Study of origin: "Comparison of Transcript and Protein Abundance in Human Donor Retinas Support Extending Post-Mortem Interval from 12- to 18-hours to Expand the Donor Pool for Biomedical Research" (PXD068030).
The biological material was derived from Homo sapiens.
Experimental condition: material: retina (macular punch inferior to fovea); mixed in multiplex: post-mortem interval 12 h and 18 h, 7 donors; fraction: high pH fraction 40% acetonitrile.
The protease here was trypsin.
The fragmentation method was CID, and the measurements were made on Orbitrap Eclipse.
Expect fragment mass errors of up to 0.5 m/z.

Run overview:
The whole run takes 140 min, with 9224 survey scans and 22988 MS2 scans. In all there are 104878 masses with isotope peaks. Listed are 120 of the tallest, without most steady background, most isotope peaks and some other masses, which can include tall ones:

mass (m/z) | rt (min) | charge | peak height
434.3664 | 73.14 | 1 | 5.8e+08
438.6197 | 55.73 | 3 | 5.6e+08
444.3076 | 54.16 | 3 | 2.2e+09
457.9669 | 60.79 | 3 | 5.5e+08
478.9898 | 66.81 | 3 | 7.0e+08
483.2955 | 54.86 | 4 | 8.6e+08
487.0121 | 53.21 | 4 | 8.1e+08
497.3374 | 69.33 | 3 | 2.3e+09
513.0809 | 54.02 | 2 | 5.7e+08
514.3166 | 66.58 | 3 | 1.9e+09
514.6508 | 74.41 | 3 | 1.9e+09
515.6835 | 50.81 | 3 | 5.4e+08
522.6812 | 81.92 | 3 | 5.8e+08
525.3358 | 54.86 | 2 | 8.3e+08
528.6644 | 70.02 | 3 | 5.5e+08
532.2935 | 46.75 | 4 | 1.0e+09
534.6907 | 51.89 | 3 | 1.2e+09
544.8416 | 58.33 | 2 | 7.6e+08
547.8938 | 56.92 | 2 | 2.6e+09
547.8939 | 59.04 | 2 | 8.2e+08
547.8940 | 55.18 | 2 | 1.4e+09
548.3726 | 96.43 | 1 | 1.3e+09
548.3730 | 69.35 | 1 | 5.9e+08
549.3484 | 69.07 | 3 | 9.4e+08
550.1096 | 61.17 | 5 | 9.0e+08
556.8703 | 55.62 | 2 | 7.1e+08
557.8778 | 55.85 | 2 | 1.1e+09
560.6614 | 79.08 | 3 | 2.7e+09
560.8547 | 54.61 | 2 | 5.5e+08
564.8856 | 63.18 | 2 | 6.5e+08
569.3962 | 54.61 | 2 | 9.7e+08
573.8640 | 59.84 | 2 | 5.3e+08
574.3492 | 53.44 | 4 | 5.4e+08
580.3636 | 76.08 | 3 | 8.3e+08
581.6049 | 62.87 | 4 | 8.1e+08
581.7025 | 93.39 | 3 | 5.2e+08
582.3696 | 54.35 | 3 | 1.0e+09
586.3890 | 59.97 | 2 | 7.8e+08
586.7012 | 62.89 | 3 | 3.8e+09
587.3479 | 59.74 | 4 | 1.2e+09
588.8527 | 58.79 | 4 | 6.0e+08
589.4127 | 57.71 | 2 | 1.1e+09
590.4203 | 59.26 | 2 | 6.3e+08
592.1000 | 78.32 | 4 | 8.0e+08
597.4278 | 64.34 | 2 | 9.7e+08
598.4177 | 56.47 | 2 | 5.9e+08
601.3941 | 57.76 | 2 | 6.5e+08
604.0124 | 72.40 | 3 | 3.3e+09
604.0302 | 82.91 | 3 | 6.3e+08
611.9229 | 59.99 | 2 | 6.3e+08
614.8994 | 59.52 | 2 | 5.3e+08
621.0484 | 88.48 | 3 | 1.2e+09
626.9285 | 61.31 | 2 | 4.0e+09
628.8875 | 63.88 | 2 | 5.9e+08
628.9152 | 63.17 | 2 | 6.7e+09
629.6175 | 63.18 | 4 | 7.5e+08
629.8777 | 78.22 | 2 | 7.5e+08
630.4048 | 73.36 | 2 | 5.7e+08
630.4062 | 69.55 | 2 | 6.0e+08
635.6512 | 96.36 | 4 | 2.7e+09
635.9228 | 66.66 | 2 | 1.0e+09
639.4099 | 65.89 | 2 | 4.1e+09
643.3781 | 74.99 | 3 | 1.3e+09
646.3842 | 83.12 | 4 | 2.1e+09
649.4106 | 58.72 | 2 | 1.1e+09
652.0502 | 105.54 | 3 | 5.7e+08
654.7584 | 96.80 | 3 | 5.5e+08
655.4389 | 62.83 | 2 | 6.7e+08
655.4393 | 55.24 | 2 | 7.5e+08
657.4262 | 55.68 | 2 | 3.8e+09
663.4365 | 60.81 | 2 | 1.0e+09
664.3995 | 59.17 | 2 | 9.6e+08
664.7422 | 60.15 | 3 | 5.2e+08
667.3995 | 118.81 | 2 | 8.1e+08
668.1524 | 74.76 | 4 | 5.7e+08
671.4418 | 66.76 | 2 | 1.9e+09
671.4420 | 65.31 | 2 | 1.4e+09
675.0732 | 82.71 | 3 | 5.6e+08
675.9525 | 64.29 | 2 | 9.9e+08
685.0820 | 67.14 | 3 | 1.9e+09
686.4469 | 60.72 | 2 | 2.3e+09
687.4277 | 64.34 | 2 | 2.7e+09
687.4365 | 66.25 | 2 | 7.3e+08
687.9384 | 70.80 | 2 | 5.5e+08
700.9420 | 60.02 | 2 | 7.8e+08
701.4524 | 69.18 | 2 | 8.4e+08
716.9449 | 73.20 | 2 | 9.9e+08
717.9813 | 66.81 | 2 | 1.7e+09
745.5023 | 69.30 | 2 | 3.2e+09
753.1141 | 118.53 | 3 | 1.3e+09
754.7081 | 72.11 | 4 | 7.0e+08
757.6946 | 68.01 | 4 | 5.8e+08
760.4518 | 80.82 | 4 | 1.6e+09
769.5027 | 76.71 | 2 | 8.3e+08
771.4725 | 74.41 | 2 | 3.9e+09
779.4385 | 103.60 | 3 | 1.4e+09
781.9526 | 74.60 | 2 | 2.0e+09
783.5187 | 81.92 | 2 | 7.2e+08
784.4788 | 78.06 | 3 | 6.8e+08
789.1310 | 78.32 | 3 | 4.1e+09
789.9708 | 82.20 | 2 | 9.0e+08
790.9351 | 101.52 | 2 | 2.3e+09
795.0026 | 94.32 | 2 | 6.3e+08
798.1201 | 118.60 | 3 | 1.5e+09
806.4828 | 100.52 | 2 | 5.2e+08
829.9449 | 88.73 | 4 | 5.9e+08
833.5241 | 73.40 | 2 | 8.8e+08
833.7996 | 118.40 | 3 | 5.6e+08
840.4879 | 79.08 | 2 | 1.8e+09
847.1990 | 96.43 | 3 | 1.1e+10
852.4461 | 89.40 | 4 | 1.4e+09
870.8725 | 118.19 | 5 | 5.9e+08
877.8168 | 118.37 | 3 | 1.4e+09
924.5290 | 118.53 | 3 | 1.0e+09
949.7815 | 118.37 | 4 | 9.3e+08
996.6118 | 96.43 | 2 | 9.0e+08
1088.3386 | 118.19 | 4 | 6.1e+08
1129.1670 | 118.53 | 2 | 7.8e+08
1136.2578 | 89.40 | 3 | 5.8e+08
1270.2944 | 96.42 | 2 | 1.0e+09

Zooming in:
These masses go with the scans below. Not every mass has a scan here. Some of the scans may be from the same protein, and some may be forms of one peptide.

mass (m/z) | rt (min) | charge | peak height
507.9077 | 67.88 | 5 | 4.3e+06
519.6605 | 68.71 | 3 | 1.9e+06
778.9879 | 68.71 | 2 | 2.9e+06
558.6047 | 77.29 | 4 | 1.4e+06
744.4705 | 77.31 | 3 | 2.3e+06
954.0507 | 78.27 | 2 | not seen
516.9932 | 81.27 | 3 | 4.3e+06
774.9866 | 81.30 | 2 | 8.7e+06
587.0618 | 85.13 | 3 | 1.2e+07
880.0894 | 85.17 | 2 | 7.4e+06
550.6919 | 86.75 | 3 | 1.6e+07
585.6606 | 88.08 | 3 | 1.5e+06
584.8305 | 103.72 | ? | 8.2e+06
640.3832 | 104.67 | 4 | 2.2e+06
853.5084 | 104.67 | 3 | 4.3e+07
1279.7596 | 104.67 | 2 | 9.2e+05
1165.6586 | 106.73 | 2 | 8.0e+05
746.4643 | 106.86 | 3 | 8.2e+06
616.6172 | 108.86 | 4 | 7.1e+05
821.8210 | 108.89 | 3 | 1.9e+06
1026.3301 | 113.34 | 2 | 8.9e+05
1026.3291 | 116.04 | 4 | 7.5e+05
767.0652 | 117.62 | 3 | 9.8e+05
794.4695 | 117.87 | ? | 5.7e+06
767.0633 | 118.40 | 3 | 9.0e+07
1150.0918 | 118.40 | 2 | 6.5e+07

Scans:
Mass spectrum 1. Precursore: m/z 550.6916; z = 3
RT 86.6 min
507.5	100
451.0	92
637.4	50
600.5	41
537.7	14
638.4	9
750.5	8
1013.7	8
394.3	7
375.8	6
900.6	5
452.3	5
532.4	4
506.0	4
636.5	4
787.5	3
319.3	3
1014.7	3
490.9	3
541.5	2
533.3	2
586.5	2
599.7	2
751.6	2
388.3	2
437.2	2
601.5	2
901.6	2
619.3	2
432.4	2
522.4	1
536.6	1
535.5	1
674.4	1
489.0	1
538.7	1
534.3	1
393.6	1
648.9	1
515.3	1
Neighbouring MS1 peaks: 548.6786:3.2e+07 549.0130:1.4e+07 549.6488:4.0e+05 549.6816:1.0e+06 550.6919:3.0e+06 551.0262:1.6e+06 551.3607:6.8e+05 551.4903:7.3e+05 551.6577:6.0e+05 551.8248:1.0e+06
Labelled peaks: {"y2": 637.4, "y2^2": 319.3, "y3": 750.5, "y3^2": 375.8, "b4": 787.5, "b4^2": 394.3, "b5": 900.6, "b5^2": 451.0, "b6": 1013.7, "b6^2": 507.5, "b7^2": 600.5, "y2 13C": 638.4, "y3 13C": 751.6, "b5 13C": 901.6, "b6 13C": 1014.7}
Candidate sequences:
1) [TMTpro]-QIQLLLWK[TMTpro], probability 0.70
2) [TMTpro]-QLQLLLWK[TMTpro], probability 0.25
I/L variants: identical fragment masses.

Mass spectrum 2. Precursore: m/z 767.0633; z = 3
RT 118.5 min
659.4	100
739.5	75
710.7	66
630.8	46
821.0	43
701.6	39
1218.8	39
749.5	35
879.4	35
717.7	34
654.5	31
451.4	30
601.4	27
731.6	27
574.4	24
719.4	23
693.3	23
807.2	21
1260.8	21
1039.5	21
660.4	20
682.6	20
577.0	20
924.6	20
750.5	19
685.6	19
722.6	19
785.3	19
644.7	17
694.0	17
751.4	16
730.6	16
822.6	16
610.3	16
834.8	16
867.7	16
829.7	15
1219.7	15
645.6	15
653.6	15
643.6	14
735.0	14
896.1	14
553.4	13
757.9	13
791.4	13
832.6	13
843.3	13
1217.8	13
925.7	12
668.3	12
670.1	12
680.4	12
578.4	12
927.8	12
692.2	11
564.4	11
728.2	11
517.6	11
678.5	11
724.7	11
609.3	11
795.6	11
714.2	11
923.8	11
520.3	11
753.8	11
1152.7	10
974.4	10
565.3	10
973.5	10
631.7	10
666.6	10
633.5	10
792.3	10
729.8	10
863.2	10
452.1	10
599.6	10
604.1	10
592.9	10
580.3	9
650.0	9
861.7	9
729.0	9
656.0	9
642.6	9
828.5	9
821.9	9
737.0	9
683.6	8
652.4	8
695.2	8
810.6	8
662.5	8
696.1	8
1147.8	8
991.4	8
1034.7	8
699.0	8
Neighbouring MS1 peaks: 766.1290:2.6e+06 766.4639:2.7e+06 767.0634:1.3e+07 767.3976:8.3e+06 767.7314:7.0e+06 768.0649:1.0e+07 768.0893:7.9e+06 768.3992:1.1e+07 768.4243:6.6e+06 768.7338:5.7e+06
Labelled peaks: {"y7": 659.4, "y9": 879.4, "y10": 1039.5, "y10^2": 520.3, "y11^2": 577.0, "y12^2": 633.5, "b4": 719.4, "b5": 832.6, "b7": 1034.7, "b8": 1147.8, "b9": 1260.8, "b9^2": 630.8, "b10^2": 710.7, "b11^2": 739.5, "b12^2": 821.0, "a3": 578.4, "y7 13C": 660.4}
Candidate sequences:
1) [TMTpro]-LMGILSDLLC[Carbamidomethyl]GYPEGGGSR, probability 0.90

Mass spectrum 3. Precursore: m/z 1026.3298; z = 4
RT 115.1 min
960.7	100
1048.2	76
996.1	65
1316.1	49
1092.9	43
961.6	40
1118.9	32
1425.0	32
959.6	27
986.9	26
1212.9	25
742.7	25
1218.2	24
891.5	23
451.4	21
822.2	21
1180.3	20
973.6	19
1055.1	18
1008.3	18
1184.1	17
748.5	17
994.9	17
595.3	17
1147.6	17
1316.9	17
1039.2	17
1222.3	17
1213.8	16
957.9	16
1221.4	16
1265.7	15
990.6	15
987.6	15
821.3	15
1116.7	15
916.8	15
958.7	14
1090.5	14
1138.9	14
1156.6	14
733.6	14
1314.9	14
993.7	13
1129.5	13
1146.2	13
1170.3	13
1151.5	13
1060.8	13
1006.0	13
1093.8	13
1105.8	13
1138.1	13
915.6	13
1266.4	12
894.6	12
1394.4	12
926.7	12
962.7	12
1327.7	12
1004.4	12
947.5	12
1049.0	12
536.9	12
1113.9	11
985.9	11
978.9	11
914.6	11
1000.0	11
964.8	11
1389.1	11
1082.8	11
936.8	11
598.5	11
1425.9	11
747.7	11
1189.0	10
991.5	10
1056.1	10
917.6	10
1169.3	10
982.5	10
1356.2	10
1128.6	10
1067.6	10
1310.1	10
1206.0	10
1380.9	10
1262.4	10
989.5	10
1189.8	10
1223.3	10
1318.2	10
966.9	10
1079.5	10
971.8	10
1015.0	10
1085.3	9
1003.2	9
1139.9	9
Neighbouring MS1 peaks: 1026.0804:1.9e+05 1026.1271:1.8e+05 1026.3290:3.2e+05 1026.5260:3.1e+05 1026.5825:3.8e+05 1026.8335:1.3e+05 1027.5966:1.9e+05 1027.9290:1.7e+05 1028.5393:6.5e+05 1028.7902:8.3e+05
Labelled peaks: {"y1": 451.4, "y4": 748.5, "y6": 960.7, "y8": 1116.7, "y19^2": 1206.0, "y20^2": 1262.4, "b8": 1090.5, "b9": 1189.8, "b18^2": 1138.9, "b21^2": 1316.1, "b23^2": 1425.0, "b24^3": 996.1, "b26^3": 1048.2, "b28^3": 1118.9, "b7-H2O": 973.6, "y6 13C": 961.6}
Candidate sequences:
1) [TMTpro]-NIGLSDSVVYLLINSQVRPEQFAHGVPDLALK[TMTpro] with an M+1 precursor, probability 0.75
2) [TMTpro]-NIGLSDSVVYLLIN[Deamidated]SQVRPEQFAHGVPDLALK[TMTpro], probability 0.15
Either deamidation, or the instrument picked a heavier isotope.

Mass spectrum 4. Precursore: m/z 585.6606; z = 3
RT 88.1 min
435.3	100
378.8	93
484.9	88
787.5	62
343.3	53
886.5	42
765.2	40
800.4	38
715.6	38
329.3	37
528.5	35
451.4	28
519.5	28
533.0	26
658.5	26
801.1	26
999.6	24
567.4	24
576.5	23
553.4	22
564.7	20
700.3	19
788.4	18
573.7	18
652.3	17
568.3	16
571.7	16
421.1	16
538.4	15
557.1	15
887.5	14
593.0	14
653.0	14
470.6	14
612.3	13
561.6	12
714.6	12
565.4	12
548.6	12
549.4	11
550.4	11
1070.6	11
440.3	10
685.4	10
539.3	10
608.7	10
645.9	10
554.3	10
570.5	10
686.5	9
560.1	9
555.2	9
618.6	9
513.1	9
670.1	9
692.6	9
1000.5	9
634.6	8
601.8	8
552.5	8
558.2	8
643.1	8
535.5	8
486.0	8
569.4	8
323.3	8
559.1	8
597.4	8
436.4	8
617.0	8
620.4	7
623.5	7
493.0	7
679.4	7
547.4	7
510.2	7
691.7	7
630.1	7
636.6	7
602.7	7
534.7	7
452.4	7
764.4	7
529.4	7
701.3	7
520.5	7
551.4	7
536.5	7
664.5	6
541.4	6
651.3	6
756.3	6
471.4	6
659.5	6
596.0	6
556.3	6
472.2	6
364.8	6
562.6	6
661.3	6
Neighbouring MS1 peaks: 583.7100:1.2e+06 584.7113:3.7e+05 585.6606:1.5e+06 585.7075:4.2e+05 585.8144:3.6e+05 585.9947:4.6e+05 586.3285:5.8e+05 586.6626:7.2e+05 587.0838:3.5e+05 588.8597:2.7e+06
Labelled peaks: {"y4": 440.3, "y5": 553.4, "y6": 700.3, "y7": 787.5, "y8": 886.5, "y9": 999.6, "y10": 1070.6, "b3": 685.4, "b3^2": 343.3, "b4^2": 378.8, "b5^2": 435.3, "b6^2": 484.9, "b7^2": 528.5, "b9^2": 658.5, "b10^2": 715.6, "b11^2": 765.2, "b12^2": 800.4, "b7-H2O^2": 519.5, "b8-H2O^2": 593.0, "y5 13C": 554.3, "y6 13C": 701.3, "y7 13C": 788.4, "y8 13C": 887.5, "y9 13C": 1000.5}
Candidate sequences:
1) [TMTpro]-GWHALVSFLNVAH, probability 0.99

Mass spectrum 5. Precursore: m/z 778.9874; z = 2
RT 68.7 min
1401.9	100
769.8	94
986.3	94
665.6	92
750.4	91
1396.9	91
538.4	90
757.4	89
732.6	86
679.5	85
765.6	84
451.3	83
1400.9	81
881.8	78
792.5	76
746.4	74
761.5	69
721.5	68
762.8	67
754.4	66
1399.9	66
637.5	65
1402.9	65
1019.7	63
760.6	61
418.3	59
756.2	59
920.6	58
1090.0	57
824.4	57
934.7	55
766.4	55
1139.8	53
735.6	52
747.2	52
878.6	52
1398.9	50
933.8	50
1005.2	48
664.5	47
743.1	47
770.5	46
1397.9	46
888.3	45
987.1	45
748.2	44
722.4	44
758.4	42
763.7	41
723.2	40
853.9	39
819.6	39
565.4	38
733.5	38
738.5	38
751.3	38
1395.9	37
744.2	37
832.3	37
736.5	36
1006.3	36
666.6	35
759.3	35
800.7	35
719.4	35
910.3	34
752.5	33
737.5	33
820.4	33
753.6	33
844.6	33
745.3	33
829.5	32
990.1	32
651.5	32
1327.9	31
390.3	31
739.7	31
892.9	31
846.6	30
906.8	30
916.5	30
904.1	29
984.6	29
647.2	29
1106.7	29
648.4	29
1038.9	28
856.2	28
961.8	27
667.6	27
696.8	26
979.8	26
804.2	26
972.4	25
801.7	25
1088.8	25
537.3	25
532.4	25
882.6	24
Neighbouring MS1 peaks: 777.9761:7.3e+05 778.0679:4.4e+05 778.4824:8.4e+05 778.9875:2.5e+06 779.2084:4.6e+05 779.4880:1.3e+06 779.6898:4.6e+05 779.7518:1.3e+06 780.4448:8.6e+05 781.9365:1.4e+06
Labelled peaks: {"y1": 451.3, "y2": 538.4, "y3": 637.5, "y4": 765.6, "y5": 878.6, "y7": 1139.8, "b1": 418.3, "b2": 532.4, "b3": 679.5, "b4": 792.5, "b5": 920.6, "b6": 1019.7, "b7": 1106.7, "b7-H2O": 1088.8, "a1": 390.3, "a3": 651.5}
Candidate sequences:
1) [TMTpro]-LNFIQVSK[TMTpro], probability 0.99

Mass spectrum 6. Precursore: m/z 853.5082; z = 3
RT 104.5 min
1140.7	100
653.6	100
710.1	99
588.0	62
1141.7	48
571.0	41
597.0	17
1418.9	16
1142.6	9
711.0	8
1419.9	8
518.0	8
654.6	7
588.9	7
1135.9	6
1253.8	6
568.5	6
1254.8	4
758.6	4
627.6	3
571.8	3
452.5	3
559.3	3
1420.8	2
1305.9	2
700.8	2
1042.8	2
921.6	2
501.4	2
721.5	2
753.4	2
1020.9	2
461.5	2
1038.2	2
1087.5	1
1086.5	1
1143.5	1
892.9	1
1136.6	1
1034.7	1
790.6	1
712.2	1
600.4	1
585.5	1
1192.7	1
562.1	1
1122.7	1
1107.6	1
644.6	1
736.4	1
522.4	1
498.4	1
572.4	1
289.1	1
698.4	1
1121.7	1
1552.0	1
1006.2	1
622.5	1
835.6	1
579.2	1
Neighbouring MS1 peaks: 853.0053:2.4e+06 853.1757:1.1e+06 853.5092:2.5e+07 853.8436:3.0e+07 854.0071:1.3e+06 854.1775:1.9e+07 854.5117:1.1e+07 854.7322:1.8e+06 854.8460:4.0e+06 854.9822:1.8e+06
Labelled peaks: {"y5": 501.4, "y12": 1140.7, "y12^2": 571.0, "y13": 1253.8, "y13^2": 627.6, "b4": 721.5, "b6": 921.6, "b7^2": 518.0, "b8^2": 568.5, "b9^2": 597.0, "b10": 1305.9, "b10^2": 653.6, "b11": 1418.9, "b11^2": 710.1, "y12 13C": 1141.7, "y13 13C": 1254.8, "b11 13C": 1419.9}
Candidate sequences:
1) [TMTpro]-TTTLSILTGLLPPTSGTVLVGGR, probability 0.99

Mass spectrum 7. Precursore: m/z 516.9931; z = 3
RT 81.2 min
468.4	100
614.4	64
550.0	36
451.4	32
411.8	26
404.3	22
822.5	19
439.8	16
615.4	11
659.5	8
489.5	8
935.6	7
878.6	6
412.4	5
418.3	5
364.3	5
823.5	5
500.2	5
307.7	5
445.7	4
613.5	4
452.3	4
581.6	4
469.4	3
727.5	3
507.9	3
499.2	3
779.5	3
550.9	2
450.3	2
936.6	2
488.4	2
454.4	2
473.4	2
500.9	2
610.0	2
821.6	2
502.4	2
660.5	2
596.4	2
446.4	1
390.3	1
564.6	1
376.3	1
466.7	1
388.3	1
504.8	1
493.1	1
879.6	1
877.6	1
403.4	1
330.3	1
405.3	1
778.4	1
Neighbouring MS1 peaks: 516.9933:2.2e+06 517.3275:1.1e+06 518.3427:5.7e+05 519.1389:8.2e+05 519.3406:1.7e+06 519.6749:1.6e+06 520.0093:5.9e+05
Labelled peaks: {"y1": 451.4, "y2": 614.4, "y2^2": 307.7, "y3": 727.5, "y3^2": 364.3, "y4^2": 445.7, "b1": 418.3, "b3": 659.5, "b4": 822.5, "b4^2": 411.8, "b5": 935.6, "b5^2": 468.4, "b6^2": 550.0, "y1 13C": 452.3, "y2 13C": 615.4, "b3 13C": 660.5, "b4 13C": 823.5, "b5 13C": 936.6}
Candidate sequences:
1) [TMTpro]-LLQYLYK[TMTpro], probability 0.98

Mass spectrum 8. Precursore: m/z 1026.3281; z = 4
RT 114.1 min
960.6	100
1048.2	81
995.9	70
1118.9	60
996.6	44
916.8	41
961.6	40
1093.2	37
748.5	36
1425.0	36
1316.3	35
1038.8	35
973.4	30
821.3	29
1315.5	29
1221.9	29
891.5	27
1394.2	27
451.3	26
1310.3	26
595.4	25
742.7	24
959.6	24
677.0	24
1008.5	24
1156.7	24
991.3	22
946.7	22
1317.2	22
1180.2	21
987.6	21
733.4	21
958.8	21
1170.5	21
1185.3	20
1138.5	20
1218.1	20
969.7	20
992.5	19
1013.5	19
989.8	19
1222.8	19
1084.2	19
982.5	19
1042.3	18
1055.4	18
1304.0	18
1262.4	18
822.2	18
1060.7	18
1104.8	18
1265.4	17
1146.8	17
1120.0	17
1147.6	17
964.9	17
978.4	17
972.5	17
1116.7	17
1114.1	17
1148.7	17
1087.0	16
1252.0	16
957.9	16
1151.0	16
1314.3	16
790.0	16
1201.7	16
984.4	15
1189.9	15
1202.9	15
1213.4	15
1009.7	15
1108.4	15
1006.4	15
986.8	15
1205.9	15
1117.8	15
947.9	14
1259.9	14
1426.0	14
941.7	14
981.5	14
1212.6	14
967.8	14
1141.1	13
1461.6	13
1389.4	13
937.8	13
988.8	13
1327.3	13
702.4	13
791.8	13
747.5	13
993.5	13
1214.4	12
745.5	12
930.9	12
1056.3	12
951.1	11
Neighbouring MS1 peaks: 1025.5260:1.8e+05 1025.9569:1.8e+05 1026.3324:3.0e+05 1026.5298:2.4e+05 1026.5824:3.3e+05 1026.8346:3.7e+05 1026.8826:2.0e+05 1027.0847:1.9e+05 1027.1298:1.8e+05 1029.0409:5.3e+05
Labelled peaks: {"y1": 451.3, "y4": 748.5, "y6": 960.6, "y8": 1116.7, "b4": 702.4, "b21^2": 1316.3, "b23^2": 1425.0, "b24^3": 996.6, "b28^3": 1118.9, "y6 13C": 961.6, "y8 13C": 1117.8}
Candidate sequences:
1) [TMTpro]-NIGLSDSVVYLLIN[Deamidated]SQVRPEQFAHGVPDLALK[TMTpro], probability 0.50
2) [TMTpro]-NIGLSDSVVYLLINSQVRPEQFAHGVPDLALK[TMTpro] with an M+1 precursor, probability 0.30
3) [TMTpro]-NIGLSDSVVYLLINSQVRPEQ[Deamidated]FAHGVPDLALK[TMTpro], probability 0.10

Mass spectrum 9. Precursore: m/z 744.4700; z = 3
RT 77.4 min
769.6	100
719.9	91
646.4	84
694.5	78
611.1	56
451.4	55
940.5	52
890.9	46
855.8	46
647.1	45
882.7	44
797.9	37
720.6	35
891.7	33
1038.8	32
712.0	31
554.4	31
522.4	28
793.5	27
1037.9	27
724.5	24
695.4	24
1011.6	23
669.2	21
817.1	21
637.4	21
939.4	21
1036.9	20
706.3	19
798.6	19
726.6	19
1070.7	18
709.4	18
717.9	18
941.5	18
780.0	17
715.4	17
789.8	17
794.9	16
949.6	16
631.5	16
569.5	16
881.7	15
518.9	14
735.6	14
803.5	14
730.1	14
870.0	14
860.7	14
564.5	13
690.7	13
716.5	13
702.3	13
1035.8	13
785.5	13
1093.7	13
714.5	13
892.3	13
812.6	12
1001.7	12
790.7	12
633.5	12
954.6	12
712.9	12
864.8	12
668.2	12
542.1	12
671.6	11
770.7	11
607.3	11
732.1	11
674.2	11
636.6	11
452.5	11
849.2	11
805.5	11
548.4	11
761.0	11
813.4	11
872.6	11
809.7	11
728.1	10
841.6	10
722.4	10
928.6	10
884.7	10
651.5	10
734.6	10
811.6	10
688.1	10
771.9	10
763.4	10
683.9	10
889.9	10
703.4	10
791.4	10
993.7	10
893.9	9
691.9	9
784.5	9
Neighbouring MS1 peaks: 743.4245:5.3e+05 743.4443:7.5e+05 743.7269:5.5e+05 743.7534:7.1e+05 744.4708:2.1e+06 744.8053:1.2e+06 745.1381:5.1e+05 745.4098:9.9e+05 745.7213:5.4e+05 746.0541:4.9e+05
Labelled peaks: {"y1": 451.4, "y2": 522.4, "y3": 637.4, "y4": 694.5, "y5": 793.5, "y6": 940.5, "y7": 1011.6, "b5^2": 554.4, "b6^2": 611.1, "b7^2": 646.4, "b8^2": 719.9, "b9^2": 769.6, "b10^2": 797.9, "b11^2": 855.8, "b12^2": 890.9, "y1 13C": 452.5, "y4 13C": 695.4, "y6 13C": 941.5}
Candidate sequences:
1) [TMTpro]-K[TMTpro]LSVAIAFVGDAK[TMTpro], probability 0.99

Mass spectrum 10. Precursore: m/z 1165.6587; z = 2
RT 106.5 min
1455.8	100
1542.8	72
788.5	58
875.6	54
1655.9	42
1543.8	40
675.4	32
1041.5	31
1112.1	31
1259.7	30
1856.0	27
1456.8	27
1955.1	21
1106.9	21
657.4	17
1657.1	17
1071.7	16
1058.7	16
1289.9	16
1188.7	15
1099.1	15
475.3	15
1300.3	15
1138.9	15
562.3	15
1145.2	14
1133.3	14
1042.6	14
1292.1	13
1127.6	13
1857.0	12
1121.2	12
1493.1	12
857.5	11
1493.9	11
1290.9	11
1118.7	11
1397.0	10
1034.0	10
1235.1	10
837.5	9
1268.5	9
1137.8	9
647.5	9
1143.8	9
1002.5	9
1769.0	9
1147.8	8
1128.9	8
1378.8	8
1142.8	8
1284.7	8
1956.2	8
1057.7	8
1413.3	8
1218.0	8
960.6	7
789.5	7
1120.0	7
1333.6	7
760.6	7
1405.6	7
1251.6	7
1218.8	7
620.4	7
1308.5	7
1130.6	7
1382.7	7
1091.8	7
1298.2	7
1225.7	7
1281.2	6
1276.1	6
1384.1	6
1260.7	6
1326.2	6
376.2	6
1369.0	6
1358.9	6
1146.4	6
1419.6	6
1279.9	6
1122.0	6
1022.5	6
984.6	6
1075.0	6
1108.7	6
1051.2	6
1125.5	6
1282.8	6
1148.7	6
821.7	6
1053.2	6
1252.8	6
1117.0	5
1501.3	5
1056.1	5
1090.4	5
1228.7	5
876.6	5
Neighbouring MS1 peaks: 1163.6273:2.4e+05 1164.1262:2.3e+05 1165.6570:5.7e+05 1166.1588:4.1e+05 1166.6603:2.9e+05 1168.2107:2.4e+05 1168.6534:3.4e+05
Labelled peaks: {"y7": 837.5, "y8": 984.6, "y9": 1041.5, "y10": 1188.7, "y11": 1259.7, "y12": 1358.9, "y13": 1455.8, "y14": 1542.8, "y15": 1655.9, "y16": 1769.0, "y17": 1856.0, "y18": 1955.1, "b1": 376.2, "b2": 475.3, "b3": 562.3, "b4": 675.4, "b5": 788.5, "b6": 875.6, "b8": 1071.7, "b9": 1142.8, "b10": 1289.9, "b12": 1493.9, "b4-H2O": 657.4, "b6-H2O": 857.5, "a4": 647.5, "a5": 760.6, "b5 13C": 789.5, "b6 13C": 876.6, "y9 13C": 1042.6, "y11 13C": 1260.7, "b10 13C": 1290.9, "y13 13C": 1456.8, "y14 13C": 1543.8, "y15 13C": 1657.1, "y17 13C": 1857.0, "y18 13C": 1956.2}
Candidate sequences:
1) [TMTpro]-AVSLLSPVAFGFGTEYLVR, probability 0.99

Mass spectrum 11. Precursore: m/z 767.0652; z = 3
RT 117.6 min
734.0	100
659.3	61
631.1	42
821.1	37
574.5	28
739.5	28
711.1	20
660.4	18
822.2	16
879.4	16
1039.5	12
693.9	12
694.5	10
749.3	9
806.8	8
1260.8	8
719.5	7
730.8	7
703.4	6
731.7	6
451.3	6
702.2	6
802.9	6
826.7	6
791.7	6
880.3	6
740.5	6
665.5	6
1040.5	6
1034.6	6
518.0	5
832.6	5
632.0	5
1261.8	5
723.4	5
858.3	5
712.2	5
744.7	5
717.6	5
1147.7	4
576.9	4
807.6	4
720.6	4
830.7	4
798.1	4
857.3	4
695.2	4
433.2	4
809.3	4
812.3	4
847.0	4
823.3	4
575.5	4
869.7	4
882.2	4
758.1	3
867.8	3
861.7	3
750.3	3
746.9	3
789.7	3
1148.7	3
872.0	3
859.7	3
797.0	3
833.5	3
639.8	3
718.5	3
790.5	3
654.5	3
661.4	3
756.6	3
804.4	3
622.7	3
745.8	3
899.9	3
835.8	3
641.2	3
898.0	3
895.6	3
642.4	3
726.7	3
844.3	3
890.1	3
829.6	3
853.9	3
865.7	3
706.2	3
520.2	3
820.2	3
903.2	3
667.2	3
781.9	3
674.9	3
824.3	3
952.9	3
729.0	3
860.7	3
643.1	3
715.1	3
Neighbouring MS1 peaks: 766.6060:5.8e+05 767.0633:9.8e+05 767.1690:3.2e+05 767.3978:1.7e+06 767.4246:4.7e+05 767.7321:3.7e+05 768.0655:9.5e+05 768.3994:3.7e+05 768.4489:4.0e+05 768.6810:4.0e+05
The same precursor as scan 2. The peaks in common include scan 2's b9, b9^2, b10^2, b11^2, b12^2, y7, y9 and y10.
Labelled peaks: {"y5": 433.2, "y7": 659.3, "y9": 879.4, "y10": 1039.5, "y14^2": 734.0, "b4": 719.5, "b5": 832.6, "b7": 1034.6, "b8": 1147.7, "b8^2": 574.5, "b9": 1260.8, "b9^2": 631.1, "b10^2": 711.1, "b11^2": 739.5, "b12^2": 821.1, "y7 13C": 660.4, "b4 13C": 720.6, "b5 13C": 833.5, "y9 13C": 880.3, "y10 13C": 1040.5, "b8 13C": 1148.7, "b9 13C": 1261.8}
Candidate sequences:
1) [TMTpro]-LMGILSDLLC[Carbamidomethyl]GYPEGGGSR, probability 0.99

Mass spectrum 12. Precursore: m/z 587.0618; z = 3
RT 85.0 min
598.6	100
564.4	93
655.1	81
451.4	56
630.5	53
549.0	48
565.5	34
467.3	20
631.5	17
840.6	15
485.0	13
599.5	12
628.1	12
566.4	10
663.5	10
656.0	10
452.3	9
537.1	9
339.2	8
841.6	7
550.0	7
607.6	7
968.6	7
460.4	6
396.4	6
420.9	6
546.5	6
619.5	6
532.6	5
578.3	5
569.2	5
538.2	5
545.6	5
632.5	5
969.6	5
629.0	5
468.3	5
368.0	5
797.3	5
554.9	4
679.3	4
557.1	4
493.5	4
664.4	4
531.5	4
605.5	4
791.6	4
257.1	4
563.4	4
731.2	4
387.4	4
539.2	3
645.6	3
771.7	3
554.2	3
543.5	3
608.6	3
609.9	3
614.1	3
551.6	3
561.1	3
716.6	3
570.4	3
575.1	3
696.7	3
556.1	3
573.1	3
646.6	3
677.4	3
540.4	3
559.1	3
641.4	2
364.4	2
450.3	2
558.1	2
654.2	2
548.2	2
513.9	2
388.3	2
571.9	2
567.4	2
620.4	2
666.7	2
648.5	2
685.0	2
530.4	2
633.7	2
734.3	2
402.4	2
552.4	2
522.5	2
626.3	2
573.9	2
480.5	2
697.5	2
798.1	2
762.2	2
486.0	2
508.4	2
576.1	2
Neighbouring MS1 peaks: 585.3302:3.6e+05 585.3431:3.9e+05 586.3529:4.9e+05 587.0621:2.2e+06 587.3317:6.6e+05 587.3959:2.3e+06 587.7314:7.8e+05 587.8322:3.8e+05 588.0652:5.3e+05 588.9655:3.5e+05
Labelled peaks: {"y1": 451.4, "y2": 564.4, "y3": 663.5, "y4": 791.6, "b2": 531.5, "b3": 630.5, "b5": 840.6, "b6": 968.6, "b6^2": 485.0, "b7^2": 549.0, "b8^2": 598.6, "b9^2": 655.1, "y1 13C": 452.3, "b3 13C": 631.5, "y3 13C": 664.4, "b5 13C": 841.6, "b6 13C": 969.6}
Candidate sequences:
1) [TMTpro]-ILVPIQQVLK[TMTpro], probability 0.99

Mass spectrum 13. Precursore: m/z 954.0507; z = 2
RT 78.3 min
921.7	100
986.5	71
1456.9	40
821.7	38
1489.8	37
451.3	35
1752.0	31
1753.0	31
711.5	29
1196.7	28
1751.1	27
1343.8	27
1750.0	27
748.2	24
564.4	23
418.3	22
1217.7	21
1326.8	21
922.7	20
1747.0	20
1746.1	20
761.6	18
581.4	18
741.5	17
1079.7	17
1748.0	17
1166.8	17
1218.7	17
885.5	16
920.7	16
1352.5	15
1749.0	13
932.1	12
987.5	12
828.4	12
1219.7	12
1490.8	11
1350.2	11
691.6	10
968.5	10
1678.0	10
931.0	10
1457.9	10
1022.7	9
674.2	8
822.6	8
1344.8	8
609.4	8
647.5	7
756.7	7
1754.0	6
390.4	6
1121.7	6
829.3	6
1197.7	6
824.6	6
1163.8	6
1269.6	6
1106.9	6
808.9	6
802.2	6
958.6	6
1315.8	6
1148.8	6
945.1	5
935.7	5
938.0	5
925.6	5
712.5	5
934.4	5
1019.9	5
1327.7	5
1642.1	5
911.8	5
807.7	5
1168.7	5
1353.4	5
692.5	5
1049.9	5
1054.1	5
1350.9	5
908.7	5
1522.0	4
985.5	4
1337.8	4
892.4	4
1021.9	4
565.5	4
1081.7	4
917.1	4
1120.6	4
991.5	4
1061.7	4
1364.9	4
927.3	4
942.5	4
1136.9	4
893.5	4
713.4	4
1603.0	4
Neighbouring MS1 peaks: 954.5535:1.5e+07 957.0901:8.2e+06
Labelled peaks: {"y1": 451.3, "y2": 564.4, "y3": 711.5, "y4": 824.6, "y5": 921.7, "y6": 1022.7, "y7": 1079.7, "y8": 1166.8, "y9": 1326.8, "y10": 1489.8, "b1": 418.3, "b2": 581.4, "b3": 741.5, "b4": 828.4, "b5": 885.5, "b6": 986.5, "b8": 1196.7, "b9": 1343.8, "b10": 1456.9, "y7-H2O": 1061.7, "y8-H2O": 1148.8, "b6-H2O": 968.5, "a1": 390.4, "a6": 958.6, "a8": 1168.7, "a9": 1315.8, "prec-H2O^2": 945.1, "y2 13C": 565.5, "y3 13C": 712.5, "b4 13C": 829.3, "y5 13C": 922.7, "b6 13C": 987.5, "b8 13C": 1197.7, "y9 13C": 1327.7, "b9 13C": 1344.8, "b10 13C": 1457.9, "y10 13C": 1490.8}
Candidate sequences:
1) [TMTpro]-LYC[Carbamidomethyl]SGTPLFLK[TMTpro], probability 0.99

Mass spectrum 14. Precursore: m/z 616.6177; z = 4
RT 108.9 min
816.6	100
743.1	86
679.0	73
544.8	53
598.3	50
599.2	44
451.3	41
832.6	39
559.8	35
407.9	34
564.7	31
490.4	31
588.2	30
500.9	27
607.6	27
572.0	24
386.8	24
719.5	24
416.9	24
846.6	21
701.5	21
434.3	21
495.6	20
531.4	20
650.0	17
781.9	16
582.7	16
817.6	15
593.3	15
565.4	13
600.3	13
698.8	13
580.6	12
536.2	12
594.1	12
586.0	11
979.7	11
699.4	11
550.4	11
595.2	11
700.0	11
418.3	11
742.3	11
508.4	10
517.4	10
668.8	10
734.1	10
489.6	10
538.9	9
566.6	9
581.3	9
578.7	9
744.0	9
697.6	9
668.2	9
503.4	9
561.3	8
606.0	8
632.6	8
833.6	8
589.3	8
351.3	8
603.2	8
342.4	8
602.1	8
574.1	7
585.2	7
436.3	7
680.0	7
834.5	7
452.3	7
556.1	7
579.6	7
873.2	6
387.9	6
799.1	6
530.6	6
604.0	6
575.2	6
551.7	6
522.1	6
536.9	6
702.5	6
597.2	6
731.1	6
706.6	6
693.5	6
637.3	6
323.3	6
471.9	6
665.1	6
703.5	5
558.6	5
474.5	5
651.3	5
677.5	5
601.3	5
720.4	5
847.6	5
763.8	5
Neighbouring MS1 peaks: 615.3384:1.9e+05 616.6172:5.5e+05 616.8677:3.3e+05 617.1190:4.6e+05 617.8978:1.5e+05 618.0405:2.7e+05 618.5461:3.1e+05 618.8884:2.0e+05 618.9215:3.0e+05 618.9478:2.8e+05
Labelled peaks: {"y1": 451.3, "y3": 701.5, "y9^2": 679.0, "y10^2": 743.1, "y11^2": 816.6, "y11^3": 544.8, "b1": 418.3, "b2": 531.4, "b4": 719.5, "b5": 832.6, "b6": 979.7, "b12^2": 846.6, "y1 13C": 452.3, "y3 13C": 702.5, "b4 13C": 720.4, "b5 13C": 833.6}
Candidate sequences:
1) [TMTpro]-LLTSLFQDLQVEALHK[TMTpro], probability 0.99

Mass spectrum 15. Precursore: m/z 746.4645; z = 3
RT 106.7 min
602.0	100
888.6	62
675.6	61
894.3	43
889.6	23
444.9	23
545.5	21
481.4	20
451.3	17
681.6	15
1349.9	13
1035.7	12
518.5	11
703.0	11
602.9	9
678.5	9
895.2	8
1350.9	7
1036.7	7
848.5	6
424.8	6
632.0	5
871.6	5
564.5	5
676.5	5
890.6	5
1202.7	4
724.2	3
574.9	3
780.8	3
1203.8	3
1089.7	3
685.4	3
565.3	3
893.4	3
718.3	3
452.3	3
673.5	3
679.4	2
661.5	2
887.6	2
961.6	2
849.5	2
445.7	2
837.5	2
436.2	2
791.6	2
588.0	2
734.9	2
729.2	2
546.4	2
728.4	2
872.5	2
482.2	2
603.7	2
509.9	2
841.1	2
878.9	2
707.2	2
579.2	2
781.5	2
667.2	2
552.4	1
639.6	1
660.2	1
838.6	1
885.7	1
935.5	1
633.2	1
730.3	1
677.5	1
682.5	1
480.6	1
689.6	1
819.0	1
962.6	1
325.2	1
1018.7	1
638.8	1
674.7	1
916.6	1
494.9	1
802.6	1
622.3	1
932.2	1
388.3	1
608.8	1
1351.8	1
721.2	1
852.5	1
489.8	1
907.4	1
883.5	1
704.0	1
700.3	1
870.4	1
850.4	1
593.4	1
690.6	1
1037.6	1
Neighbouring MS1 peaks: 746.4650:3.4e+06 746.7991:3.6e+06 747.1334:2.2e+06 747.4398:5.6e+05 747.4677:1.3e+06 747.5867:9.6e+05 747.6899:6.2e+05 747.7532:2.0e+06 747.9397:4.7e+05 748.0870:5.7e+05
Labelled peaks: {"y1": 451.3, "y2": 564.5, "y3": 678.5, "y4": 791.6, "y5": 888.6, "y5^2": 444.9, "y6": 1035.7, "y6^2": 518.5, "y7^2": 574.9, "b5": 848.5, "b6": 961.6, "b6^2": 481.4, "b7": 1089.7, "b7^2": 545.5, "b8": 1202.7, "b8^2": 602.0, "b9": 1349.9, "b9^2": 675.6, "b12^2": 837.5, "b13^2": 894.3, "y3-NH3": 661.5, "y5-NH3": 871.6, "y1 13C": 452.3, "y3 13C": 679.4, "b5 13C": 849.5, "y5-NH3 13C": 872.5, "y5 13C": 889.6, "b6 13C": 962.6, "y6 13C": 1036.7, "b8 13C": 1203.8, "b9 13C": 1350.9}
Candidate sequences:
1) [TMTpro]-TTLEVLQLFPINIK[TMTpro], probability 0.99

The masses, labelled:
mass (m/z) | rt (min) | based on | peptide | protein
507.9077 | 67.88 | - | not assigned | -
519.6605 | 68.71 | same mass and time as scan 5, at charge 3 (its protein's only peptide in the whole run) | [TMTpro]-LNFIQVSK[TMTpro] | INTS9 (rests on one peptide)
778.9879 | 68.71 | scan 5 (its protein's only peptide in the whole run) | [TMTpro]-LNFIQVSK[TMTpro] | INTS9 (rests on one peptide)
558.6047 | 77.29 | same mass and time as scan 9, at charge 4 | [TMTpro]-K[TMTpro]LSVAIAFVGDAK[TMTpro] | ABCA4
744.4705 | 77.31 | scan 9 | [TMTpro]-K[TMTpro]LSVAIAFVGDAK[TMTpro] | ABCA4
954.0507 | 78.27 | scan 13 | [TMTpro]-LYC[Carbamidomethyl]SGTPLFLK[TMTpro] | ABCA4
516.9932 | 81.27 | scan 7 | [TMTpro]-LLQYLYK[TMTpro] | HSPA13
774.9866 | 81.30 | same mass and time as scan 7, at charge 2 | [TMTpro]-LLQYLYK[TMTpro] | HSPA13
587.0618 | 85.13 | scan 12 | [TMTpro]-ILVPIQQVLK[TMTpro] | HSPA13
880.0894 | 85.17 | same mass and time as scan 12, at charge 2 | [TMTpro]-ILVPIQQVLK[TMTpro] | HSPA13
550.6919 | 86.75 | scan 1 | [TMTpro]-QIQLLLWK[TMTpro] (I or L uncertain) | ABCA4 (or a close relative)
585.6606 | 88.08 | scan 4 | [TMTpro]-GWHALVSFLNVAH | ABCA4
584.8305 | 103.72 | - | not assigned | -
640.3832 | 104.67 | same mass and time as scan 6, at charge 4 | [TMTpro]-TTTLSILTGLLPPTSGTVLVGGR | ABCA4
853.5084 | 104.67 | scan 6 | [TMTpro]-TTTLSILTGLLPPTSGTVLVGGR | ABCA4
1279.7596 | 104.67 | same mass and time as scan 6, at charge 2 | [TMTpro]-TTTLSILTGLLPPTSGTVLVGGR | ABCA4
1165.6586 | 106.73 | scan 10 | [TMTpro]-AVSLLSPVAFGFGTEYLVR | ABCA4
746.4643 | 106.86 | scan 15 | [TMTpro]-TTLEVLQLFPINIK[TMTpro] | UBR4
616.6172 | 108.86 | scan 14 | [TMTpro]-LLTSLFQDLQVEALHK[TMTpro] | UBR4
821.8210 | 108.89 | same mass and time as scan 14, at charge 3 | [TMTpro]-LLTSLFQDLQVEALHK[TMTpro] | UBR4
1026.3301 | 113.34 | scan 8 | [TMTpro]-NIGLSDSVVYLLIN[Deamidated]SQVRPEQFAHGVPDLALK[TMTpro] (modification uncertain) | ABCA4
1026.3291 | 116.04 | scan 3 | [TMTpro]-NIGLSDSVVYLLINSQVRPEQFAHGVPDLALK[TMTpro] with an M+1 precursor (uncertain) | ABCA4
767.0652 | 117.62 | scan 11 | [TMTpro]-LMGILSDLLC[Carbamidomethyl]GYPEGGGSR | ABCA4
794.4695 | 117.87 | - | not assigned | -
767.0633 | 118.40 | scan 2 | [TMTpro]-LMGILSDLLC[Carbamidomethyl]GYPEGGGSR | ABCA4
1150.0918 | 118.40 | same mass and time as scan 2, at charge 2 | [TMTpro]-LMGILSDLLC[Carbamidomethyl]GYPEGGGSR | ABCA4

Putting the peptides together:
- Scans 1, 2, 3, 4, 6, 8, 9, 10, 11 and 13: 8 peptides of Retinal-specific phospholipid-transporting ATPase ABCA4 (ABCA4, P78363). These scans cover residues 6-13, 170-201, 315-333, 793-811, 970-992, 1069-1081, 1138-1148 and 1623-1635 of its 2273 residues. 1 of the peptides could also come from a close relative.
- Scans 7 and 12: 2 peptides of Heat shock 70 kDa protein 13 (HSPA13, P48723). These scans cover residues 263-269 and 381-390 of its 471 residues.
- Scans 14 and 15: 2 peptides of E3 ubiquitin-protein ligase UBR4 (UBR4, Q5T4S7). These scans cover residues 483-498 and 2139-2152 of its 5183 residues.